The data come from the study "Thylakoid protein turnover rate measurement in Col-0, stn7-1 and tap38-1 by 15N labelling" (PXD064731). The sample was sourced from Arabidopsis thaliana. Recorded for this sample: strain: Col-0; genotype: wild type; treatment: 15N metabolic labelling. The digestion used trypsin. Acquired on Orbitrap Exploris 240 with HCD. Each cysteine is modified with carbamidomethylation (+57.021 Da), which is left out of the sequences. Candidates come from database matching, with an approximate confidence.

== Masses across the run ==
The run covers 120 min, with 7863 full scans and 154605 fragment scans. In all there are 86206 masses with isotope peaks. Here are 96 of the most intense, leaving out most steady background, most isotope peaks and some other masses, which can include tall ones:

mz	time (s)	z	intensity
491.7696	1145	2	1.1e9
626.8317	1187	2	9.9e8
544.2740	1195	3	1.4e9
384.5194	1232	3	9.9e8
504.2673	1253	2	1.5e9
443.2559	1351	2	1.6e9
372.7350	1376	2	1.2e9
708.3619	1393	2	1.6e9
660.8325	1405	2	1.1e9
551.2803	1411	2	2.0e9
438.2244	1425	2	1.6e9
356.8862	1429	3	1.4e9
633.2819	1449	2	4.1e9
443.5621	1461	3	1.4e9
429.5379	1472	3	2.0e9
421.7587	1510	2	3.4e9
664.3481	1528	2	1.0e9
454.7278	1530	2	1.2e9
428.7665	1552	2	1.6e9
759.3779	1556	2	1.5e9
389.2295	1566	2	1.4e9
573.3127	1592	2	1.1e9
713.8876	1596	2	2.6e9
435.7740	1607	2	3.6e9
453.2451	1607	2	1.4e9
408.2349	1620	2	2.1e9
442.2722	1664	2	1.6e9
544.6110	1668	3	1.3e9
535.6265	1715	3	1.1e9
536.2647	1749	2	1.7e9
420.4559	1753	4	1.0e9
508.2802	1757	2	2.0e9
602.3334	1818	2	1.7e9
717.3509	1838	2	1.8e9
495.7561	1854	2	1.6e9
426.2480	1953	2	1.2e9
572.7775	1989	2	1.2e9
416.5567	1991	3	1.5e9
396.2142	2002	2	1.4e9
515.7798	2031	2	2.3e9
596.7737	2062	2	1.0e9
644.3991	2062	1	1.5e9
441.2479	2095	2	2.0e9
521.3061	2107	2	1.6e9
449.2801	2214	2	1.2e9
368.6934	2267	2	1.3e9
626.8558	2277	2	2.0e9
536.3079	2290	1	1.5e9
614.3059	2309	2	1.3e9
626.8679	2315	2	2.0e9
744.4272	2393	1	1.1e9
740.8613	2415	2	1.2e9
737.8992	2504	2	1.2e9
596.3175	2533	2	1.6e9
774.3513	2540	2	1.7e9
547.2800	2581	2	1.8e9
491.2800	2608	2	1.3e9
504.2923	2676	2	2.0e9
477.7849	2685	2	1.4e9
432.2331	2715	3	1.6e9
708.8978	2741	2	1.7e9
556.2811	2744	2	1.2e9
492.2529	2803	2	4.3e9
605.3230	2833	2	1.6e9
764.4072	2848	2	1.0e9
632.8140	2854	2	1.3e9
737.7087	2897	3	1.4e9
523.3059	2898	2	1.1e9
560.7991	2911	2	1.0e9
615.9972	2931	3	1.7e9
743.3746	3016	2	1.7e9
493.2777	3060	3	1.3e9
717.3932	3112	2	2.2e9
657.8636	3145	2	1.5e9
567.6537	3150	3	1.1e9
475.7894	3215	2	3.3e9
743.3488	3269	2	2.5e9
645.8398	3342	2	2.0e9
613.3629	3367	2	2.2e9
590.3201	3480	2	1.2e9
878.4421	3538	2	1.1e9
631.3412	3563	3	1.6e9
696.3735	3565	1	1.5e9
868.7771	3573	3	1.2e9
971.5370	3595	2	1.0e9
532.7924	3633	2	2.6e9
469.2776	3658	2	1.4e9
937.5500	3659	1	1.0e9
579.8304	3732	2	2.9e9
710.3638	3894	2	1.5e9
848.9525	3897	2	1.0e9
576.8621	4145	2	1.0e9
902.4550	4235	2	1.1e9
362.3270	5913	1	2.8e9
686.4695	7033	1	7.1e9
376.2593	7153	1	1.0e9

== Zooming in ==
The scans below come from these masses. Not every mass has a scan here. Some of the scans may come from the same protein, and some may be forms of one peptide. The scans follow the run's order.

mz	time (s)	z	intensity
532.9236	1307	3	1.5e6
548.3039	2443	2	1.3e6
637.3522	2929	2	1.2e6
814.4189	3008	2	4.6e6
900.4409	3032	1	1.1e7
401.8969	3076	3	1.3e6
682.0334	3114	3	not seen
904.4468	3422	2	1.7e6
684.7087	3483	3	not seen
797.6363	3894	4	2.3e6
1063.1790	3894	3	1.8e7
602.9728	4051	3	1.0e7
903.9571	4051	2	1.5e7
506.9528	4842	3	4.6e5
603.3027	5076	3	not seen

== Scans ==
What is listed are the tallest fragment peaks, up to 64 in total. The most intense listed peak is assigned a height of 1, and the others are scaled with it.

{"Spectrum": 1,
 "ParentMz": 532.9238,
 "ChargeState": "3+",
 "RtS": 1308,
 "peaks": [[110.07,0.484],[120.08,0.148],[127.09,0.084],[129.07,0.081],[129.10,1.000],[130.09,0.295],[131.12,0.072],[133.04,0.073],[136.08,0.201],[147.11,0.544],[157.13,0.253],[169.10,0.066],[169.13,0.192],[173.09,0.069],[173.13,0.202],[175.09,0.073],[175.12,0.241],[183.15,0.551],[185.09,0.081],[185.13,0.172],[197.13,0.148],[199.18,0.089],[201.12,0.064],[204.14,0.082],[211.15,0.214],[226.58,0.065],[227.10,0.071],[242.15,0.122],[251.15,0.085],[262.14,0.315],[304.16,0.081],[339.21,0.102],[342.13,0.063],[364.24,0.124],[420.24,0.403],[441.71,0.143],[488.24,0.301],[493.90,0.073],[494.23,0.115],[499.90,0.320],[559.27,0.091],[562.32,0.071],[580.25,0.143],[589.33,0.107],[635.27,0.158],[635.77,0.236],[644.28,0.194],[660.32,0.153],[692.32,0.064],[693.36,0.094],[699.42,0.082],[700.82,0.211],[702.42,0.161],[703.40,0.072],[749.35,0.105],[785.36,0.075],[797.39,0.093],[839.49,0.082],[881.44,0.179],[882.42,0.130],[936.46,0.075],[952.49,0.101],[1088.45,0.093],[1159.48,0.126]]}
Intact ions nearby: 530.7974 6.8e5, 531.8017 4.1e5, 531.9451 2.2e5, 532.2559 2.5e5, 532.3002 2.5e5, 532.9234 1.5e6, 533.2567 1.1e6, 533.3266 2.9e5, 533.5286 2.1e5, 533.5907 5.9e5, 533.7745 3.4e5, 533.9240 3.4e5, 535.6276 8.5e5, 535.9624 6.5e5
Explained peaks:
110.07 → H immonium
129.10 → y1-H2O+
130.09 → y1-NH3+
133.04 → C(cam) immonium
147.11 → y1+
169.13 → a2+
197.13 → b2+
262.14 → y2+
339.21 → int(PLQ)
342.13 → int(PED)
488.24 → y4+
499.90 → y13+++
559.27 → y5+
580.25 → y10++
635.27 → y11-H2O++
635.77 → y11-NH3++
644.28 → y11++
660.32 → y6+
700.82 → y12++
749.35 → y13++
797.39 → y7+
1088.45 → y9+
1159.48 → y10+
Top hit: VPLQACMHTAPEDK (confidence 99%)
Source protein: Probable methyltransferase PMT26 (At5g64030, Q8L7V3)

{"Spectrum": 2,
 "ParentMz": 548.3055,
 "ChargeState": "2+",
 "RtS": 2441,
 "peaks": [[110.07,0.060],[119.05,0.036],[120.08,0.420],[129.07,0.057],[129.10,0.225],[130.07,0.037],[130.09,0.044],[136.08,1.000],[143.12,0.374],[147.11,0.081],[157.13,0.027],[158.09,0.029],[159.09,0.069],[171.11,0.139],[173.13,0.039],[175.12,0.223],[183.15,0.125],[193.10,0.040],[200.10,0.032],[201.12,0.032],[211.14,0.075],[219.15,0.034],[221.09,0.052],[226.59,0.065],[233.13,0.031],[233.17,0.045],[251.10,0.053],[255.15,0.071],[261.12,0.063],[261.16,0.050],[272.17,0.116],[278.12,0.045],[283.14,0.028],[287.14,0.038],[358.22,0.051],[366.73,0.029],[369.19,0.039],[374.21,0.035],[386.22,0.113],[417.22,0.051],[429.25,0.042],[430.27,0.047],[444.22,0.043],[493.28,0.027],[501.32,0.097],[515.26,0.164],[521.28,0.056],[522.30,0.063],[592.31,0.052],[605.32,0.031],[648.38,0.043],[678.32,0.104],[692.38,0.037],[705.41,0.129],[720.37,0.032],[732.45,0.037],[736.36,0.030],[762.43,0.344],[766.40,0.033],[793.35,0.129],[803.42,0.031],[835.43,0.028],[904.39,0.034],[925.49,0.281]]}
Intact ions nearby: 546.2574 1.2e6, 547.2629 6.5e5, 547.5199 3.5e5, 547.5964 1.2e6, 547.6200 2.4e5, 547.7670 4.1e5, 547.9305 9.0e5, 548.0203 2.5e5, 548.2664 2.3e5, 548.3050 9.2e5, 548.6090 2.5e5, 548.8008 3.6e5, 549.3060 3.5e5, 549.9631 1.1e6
Explained peaks:
120.08 → F immonium
136.08 → Y immonium
143.12 → a2+
158.09 → y1-NH3+
171.11 → b2+
175.12 → y1+
193.10 → int(YG-CO)
221.09 → int(YG)
278.12 → int(YGG)
430.27 → y4+
501.32 → y5+
648.38 → y6+
705.41 → y7+
762.43 → y8+
925.49 → y9+
Top hit: AVYGGFAAALR (confidence 99%)
Source protein: Probable methyltransferase PMT26 (At5g64030, Q8L7V3)

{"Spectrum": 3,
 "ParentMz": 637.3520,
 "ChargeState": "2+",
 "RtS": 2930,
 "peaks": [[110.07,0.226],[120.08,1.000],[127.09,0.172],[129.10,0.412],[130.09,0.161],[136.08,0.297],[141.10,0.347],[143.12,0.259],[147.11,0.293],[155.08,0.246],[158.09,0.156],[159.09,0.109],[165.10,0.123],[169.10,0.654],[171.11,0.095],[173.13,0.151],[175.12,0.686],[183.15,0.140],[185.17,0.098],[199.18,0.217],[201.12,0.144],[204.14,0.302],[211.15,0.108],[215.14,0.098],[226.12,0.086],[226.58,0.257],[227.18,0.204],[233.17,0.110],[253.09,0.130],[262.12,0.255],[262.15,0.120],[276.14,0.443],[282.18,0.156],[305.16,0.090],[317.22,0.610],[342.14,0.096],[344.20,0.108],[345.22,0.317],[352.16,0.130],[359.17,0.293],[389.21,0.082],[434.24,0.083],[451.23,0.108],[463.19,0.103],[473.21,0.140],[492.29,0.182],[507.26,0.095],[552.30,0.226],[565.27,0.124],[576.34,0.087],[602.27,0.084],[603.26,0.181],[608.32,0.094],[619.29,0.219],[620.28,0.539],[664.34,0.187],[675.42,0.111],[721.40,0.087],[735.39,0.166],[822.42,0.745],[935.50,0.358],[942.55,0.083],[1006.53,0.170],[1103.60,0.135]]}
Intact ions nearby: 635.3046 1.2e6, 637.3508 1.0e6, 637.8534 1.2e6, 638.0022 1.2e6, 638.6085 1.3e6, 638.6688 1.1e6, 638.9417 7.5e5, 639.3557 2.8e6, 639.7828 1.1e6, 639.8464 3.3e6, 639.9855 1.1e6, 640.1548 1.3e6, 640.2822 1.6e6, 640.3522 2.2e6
Explained peaks:
143.12 → a2+
158.09 → y1-NH3+
171.11 → b2+
175.12 → y1+
282.18 → int(IPA)
434.24 → y4+
552.30 → y11++
565.27 → y5+
664.34 → y6+
735.39 → y7+
822.42 → y8+
935.50 → y9+
1006.53 → y10+
1103.60 → y11+
Top hit: GIPAISAVMGTTR (confidence 99%)
Source protein: Probable methyltransferase PMT26 (At5g64030, Q8L7V3)

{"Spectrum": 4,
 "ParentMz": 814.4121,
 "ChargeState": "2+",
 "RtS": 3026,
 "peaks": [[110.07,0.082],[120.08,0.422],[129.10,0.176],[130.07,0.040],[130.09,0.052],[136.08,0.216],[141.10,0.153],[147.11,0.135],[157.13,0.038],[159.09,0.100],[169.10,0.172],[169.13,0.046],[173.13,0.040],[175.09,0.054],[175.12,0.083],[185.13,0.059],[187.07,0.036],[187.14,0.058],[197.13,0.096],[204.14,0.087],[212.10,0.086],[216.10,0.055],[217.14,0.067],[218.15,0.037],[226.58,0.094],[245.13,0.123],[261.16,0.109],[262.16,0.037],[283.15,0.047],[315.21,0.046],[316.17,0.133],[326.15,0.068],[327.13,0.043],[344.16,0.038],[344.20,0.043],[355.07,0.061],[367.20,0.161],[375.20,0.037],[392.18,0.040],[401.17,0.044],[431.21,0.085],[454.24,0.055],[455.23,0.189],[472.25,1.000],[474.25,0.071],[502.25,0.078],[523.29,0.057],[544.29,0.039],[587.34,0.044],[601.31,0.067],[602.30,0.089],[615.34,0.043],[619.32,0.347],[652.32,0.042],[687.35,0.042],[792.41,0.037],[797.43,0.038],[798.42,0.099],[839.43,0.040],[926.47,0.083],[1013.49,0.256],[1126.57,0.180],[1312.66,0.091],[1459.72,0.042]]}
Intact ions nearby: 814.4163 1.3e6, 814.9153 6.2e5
Explained peaks:
120.08 → F immonium
129.10 → y1-H2O+
130.09 → y1-NH3+
136.08 → Y immonium
141.10 → a2+
147.11 → y1+
159.09 → W immonium
169.10 → b2+
204.14 → y2+
316.17 → b3+
367.20 → y3+
431.21 → int(PFW)
455.23 → y9-NH3++
474.25 → a4+
502.25 → b4+
523.29 → y5+
544.29 → int(PFWL)
839.43 → y8+
926.47 → y9+
1013.49 → y10+
1126.57 → y11+
1312.66 → y12+
1459.72 → y13+
Top hit: APFWLSSSQTGVYGK (confidence 99%)
Source protein: Probable methyltransferase PMT26 (At5g64030, Q8L7V3)

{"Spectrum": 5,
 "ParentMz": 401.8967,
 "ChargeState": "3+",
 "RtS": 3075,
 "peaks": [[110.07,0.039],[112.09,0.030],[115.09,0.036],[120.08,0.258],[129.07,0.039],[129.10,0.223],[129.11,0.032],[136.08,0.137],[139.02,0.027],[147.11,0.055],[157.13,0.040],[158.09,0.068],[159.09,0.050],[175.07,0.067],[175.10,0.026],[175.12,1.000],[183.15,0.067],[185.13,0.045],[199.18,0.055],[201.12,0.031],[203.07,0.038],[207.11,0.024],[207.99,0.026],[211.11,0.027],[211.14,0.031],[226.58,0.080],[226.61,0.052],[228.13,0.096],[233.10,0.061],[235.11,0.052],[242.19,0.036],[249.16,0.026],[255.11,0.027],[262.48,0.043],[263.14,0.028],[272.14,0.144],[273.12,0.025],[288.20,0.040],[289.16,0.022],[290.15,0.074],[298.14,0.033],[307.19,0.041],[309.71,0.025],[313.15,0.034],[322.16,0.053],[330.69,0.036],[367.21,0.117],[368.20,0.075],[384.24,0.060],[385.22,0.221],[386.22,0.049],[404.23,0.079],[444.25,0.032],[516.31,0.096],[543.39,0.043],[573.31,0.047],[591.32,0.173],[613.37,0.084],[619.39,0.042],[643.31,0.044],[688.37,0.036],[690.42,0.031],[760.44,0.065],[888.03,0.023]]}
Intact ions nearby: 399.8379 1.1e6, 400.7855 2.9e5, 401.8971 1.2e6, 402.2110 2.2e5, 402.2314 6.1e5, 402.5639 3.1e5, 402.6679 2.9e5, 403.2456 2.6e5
Explained peaks:
112.09 → R-NH3 immonium
120.08 → F immonium
129.11 → R immonium
158.09 → y1-NH3+
175.07 → a2+
175.12 → y1+
183.15 → int(PI-CO)
201.12 → int(SI)
203.07 → b2+
211.14 → int(PI)
272.14 → y2-H2O+
273.12 → y2-NH3+
290.15 → y2+
298.14 → b3-H2O+
307.19 → y5++
385.22 → y3-H2O+
444.25 → b4+
516.31 → y4+
573.31 → b5-H2O+
591.32 → b5+
613.37 → y5+
688.37 → b6+
760.44 → y6+
Top hit: N[Deamidated]SIKFPILDR (confidence 98%)
Source protein: NAD(P)H-quinone oxidoreductase subunit K, chloroplastic (ndhK, P56756)

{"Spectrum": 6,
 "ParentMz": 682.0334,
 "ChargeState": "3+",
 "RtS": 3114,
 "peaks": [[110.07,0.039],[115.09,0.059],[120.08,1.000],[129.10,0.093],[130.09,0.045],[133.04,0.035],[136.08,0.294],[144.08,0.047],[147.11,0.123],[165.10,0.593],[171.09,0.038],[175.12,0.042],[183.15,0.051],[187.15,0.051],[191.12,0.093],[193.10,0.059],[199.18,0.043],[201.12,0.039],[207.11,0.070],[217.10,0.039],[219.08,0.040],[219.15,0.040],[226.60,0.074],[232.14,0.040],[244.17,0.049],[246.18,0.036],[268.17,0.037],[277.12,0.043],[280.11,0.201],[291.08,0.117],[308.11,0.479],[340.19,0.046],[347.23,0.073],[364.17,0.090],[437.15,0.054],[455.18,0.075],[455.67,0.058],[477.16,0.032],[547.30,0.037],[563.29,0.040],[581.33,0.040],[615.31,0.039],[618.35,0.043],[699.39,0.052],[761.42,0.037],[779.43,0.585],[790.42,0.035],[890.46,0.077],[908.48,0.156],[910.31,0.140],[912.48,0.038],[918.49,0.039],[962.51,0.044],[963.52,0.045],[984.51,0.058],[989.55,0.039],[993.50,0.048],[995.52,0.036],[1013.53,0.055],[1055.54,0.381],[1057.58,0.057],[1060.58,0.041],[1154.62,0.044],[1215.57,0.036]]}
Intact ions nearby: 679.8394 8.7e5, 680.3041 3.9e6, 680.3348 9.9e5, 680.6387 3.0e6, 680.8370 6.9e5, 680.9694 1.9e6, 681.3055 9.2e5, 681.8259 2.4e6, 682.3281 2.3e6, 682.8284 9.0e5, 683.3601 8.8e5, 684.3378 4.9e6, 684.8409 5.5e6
Explained peaks:
129.10 → y1-H2O+
130.09 → y1-NH3+
147.11 → y1+
199.18 → a2+
246.18 → y2+
563.29 → y5+
790.42 → y7+
912.48 → b8+
995.52 → b9-H2O+
1013.53 → b9+
Top hit: LIVRDDAETIQQVEGMVK (confidence 90%)
Source protein: Probable methyltransferase PMT26 (At5g64030, Q8L7V3)
Probable co-eluting peptide: FCFEPTSFTVK [z=2] - b2+ 308.11, y3+ 347.23, b3+ 455.18, y5+ 581.33, y7+ 779.43, y8+ 908.48, y9+ 1055.54, y10+ 1215.57

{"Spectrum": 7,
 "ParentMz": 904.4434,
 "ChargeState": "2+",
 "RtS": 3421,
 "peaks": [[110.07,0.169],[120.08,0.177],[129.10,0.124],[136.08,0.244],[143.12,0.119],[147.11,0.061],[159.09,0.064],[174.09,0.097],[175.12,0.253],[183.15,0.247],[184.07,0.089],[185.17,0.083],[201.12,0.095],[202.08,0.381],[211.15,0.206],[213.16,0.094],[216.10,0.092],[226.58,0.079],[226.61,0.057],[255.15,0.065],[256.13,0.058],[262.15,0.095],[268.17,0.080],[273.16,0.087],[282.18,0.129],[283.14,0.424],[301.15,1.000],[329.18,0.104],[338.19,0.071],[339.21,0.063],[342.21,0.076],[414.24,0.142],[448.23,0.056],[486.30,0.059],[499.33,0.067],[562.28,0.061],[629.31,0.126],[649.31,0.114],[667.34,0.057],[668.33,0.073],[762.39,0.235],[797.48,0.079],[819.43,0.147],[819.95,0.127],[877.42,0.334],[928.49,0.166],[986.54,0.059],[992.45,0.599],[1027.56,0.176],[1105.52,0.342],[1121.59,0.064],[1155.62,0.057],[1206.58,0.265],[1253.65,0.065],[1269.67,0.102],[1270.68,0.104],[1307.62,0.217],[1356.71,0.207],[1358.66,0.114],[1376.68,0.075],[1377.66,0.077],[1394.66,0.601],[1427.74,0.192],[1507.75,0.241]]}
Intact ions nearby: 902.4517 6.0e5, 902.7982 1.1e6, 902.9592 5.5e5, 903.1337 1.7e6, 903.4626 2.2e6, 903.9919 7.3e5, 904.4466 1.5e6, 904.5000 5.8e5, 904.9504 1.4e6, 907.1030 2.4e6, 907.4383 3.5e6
Explained peaks:
159.09 → W immonium
174.09 → a2+
175.12 → y1+
184.07 → b2-H2O+
185.17 → int(VI-CO)
201.12 → int(IS)
202.08 → b2+
213.16 → int(VI)
262.15 → y2+
273.16 → a3+
283.14 → b3-H2O+
301.15 → b3+
414.24 → b4+
562.28 → y4+
649.31 → y5+
762.39 → y6+
877.42 → y7+
992.45 → y8+
1105.52 → y9+
1206.58 → y10+
1307.62 → y11+
1394.66 → y12+
1507.75 → y13+
Top hit: NSVISTTLN[Deamidated]DLSNWSR (confidence 99%)
Source protein: NAD(P)H-quinone oxidoreductase subunit K, chloroplastic (ndhK, P56756)

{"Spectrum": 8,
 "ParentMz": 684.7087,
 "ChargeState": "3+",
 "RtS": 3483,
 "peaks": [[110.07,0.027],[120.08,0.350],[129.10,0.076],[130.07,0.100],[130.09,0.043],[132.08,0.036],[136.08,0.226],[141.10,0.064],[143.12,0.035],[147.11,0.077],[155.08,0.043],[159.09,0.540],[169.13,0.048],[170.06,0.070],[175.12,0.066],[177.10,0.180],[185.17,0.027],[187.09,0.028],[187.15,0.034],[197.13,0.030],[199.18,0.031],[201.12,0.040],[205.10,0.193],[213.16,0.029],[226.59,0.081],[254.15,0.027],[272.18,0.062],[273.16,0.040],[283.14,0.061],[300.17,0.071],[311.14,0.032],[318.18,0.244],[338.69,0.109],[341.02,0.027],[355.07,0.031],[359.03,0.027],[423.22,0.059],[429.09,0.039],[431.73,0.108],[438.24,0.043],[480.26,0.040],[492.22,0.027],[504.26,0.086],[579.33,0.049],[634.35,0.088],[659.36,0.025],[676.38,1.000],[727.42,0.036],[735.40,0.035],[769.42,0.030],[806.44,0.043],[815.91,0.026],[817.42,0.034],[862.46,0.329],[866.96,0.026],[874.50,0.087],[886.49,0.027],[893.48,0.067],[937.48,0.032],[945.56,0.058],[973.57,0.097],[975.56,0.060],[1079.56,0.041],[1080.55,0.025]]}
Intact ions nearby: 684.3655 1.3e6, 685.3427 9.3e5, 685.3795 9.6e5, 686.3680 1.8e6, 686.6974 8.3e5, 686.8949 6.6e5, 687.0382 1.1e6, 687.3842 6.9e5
Explained peaks:
120.08 → F immonium
129.10 → y1-H2O+
130.09 → y1-NH3+
136.08 → Y immonium
147.11 → y1+
159.09 → W immonium
185.17 → a2+
213.16 → b2+
438.24 → y3+
634.35 → y5+
659.36 → b12++
727.42 → b7+
735.40 → y6+
806.44 → y7+
874.50 → b8+
893.48 → y8+
945.56 → a9+
973.57 → b9+
1079.56 → y9+
Top hit: VLRPGGFFVWSATPVYQK (confidence 99%)
Source protein: Probable methyltransferase PMT26 (At5g64030, Q8L7V3)

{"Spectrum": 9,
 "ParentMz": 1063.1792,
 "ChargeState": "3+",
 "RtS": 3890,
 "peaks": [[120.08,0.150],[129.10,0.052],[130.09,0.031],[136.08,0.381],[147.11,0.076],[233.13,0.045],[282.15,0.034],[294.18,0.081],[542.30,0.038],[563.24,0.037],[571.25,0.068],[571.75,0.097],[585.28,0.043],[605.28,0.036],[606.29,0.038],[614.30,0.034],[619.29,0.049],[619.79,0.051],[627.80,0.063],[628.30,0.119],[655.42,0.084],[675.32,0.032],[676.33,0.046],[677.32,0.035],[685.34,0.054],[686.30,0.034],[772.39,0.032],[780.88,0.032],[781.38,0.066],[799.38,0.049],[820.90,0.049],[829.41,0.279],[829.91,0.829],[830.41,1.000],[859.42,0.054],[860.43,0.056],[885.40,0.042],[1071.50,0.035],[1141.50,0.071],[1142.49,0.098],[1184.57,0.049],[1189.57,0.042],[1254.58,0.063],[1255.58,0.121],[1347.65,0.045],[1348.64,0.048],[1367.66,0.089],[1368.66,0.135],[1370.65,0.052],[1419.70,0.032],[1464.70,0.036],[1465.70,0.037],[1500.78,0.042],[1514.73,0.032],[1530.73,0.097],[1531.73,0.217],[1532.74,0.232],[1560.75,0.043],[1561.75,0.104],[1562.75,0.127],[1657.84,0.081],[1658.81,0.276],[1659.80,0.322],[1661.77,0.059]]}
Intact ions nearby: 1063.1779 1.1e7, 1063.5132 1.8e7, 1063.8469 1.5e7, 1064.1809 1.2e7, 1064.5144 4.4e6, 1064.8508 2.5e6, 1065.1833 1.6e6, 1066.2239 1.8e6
Explained peaks:
120.08 → F immonium
129.10 → y1-H2O+
130.09 → y1-NH3+
136.08 → Y immonium
147.11 → y1+
282.15 → int(PPS)
294.18 → y2+
542.30 → y4+
571.25 → b10++
619.29 → b11-NH3++
619.79 → b11-NH3++ isotope
627.80 → b11++
675.32 → b12-H2O++
772.39 → y6+
780.88 → y14++
829.41 → y15++
859.42 → y7+
860.43 → y7+ isotope
1141.50 → b10+
1142.49 → b10+ isotope
1254.58 → b11+
1348.64 → y23++
1367.66 → b12+
1368.66 → b12+ isotope
1530.73 → b13+
1560.75 → y14+
Top hit: SPHIGNYDQELLYPPSSTSEISTETFFK (confidence 90%)
Source protein: NAD(P)H-quinone oxidoreductase subunit K, chloroplastic (ndhK, P56756)

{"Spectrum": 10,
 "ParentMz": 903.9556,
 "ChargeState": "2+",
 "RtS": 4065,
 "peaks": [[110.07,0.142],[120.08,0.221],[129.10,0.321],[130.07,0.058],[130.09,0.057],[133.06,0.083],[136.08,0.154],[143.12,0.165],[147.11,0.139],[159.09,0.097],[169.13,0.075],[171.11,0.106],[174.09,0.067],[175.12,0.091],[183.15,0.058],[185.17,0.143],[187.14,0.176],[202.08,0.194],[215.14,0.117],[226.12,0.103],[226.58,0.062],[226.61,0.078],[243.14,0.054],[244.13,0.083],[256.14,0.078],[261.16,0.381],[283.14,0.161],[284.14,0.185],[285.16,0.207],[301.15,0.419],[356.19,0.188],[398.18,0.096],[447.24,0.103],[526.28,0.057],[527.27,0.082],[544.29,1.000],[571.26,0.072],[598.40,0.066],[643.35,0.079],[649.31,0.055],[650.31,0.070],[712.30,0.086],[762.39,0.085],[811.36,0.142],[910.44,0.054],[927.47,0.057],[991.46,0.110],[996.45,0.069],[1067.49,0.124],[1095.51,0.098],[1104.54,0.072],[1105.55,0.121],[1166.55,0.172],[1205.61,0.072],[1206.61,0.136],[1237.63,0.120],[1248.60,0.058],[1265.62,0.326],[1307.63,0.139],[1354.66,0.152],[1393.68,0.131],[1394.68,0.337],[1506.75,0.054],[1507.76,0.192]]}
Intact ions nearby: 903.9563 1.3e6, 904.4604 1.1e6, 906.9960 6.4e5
Relative to scan 7, the neutral mass is about 0.98 Da lighter. Shared peaks include that scan's b2+, b3+, y1+, y5+ and y6+. Shifted by that mass: that scan's y8+ to 991.46, y9+ to 1104.54, y10+ to 1205.61, y12+ to 1393.68, y13+ to 1506.75.
Explained peaks:
159.09 → W immonium
174.09 → a2+
175.12 → y1+
202.08 → b2+
283.14 → b3-H2O+
301.15 → b3+
649.31 → y5+
762.39 → y6+
991.46 → y8+
1104.54 → y9+
1205.61 → y10+
1393.68 → y12+
1506.75 → y13+
Top hit: NSVISTTLNDLSNWSR (confidence 99%)
Source protein: NAD(P)H-quinone oxidoreductase subunit K, chloroplastic (ndhK, P56756)

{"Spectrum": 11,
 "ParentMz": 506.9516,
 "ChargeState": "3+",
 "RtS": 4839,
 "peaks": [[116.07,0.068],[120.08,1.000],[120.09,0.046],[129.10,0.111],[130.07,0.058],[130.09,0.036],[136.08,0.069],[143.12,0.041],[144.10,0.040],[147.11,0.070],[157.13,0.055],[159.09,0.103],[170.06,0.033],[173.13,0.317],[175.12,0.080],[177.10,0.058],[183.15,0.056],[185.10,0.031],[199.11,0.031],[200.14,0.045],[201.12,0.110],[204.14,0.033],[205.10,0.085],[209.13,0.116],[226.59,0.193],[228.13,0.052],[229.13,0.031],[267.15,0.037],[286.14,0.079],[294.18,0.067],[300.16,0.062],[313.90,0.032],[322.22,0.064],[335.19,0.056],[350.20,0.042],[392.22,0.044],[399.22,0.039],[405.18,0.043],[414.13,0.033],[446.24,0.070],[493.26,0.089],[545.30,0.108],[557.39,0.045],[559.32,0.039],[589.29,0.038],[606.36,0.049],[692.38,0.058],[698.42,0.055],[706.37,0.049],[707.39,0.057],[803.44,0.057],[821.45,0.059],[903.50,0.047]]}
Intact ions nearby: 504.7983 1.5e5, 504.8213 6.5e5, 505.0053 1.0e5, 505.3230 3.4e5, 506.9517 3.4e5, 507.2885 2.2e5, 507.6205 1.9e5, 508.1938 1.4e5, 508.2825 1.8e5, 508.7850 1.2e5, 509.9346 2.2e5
Explained peaks:
129.10 → y1-H2O+
130.09 → y1-NH3+
147.11 → y1+
159.09 → y3-H2O++
173.13 → a2+
201.12 → b2+
286.14 → int(VDA)
300.16 → int(DAL)
335.19 → y3+
392.22 → y4+
399.22 → int(LVDA)
493.26 → y5+
606.36 → y6+
698.42 → b7+
707.39 → y7+
803.44 → y8-H2O+
821.45 → y8+
903.50 → y9-NH3+
Top hit: SLVDALVNTLTGTSK (confidence 99%)
Source protein: ARM repeat superfamily protein (At2g26780, F4IVJ8)

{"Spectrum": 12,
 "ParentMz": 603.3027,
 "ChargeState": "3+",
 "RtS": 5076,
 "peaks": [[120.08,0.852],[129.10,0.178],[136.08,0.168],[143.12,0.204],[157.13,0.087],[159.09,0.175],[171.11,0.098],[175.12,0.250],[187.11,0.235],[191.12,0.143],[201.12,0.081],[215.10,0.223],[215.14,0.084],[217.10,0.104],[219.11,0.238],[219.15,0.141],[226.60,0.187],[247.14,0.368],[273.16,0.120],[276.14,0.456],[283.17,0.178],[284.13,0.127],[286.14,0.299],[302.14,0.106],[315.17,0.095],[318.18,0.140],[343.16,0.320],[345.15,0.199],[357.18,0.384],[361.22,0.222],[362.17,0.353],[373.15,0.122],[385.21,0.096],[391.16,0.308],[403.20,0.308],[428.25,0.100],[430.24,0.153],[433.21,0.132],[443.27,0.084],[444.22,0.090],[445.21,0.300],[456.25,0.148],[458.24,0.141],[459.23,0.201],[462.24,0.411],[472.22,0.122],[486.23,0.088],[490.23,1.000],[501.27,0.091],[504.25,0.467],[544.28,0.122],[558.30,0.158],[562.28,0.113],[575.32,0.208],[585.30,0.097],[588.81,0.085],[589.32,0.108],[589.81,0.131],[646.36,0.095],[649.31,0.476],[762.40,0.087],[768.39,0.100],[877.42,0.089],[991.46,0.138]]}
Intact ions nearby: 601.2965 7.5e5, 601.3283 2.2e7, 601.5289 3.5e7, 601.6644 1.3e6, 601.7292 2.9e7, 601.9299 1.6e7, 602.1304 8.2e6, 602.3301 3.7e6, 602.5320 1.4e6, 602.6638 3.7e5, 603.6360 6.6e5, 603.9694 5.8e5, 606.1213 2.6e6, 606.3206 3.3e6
The same neutral mass as scan 7, in a different charge state, but 28 min later. A modification may sit on another residue here, which would move the fragments between the two sites. The peaks in common include that scan's y1+, y4+, y5+ and y7+.
Explained peaks:
159.09 → W immonium
175.12 → y1+
284.13 → b3-H2O+
302.14 → b3+
562.28 → y4+
649.31 → y5+
877.42 → y7+
991.46 → y8+
Top hit: N[Deamidated]SVISTTLNDLSNWSR (confidence 85%)
Source protein: NAD(P)H-quinone oxidoreductase subunit K, chloroplastic (ndhK, P56756)

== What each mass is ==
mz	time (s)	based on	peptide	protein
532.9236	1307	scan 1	VPLQACMHTAPEDK	At5g64030
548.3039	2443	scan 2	AVYGGFAAALR	At5g64030
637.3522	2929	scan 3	GIPAISAVMGTTR	At5g64030
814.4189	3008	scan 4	APFWLSSSQTGVYGK	At5g64030
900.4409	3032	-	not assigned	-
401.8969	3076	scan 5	N[Deamidated]SIKFPILDR	ndhK
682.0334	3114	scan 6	LIVRDDAETIQQVEGMVK	At5g64030
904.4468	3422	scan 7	NSVISTTLN[Deamidated]DLSNWSR	ndhK
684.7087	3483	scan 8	VLRPGGFFVWSATPVYQK	At5g64030
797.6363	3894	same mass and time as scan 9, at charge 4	SPHIGNYDQELLYPPSSTSEISTETFFK	ndhK
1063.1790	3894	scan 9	SPHIGNYDQELLYPPSSTSEISTETFFK	ndhK
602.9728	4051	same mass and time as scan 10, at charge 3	NSVISTTLNDLSNWSR	ndhK
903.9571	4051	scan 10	NSVISTTLNDLSNWSR	ndhK
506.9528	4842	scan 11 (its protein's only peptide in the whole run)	SLVDALVNTLTGTSK	ARM repeat superfamily protein (F4IVJ8) (rests on one peptide)
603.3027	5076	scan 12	N[Deamidated]SVISTTLNDLSNWSR	ndhK

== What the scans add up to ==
- Scans 1, 2, 3, 4, 6 and 8: 6 peptides of Probable methyltransferase PMT26 (At5g64030, Q8L7V3). These scans cover residues 467-479, 513-530, 600-613, 631-645, 685-695 and 774-791 of its 829 residues.
- Scans 5, 7, 9, 10 and 12: 3 peptides of NAD(P)H-quinone oxidoreductase subunit K, chloroplastic (ndhK, P56756). These scans cover residues 2-11, 15-30 and 186-213 of its 225 residues.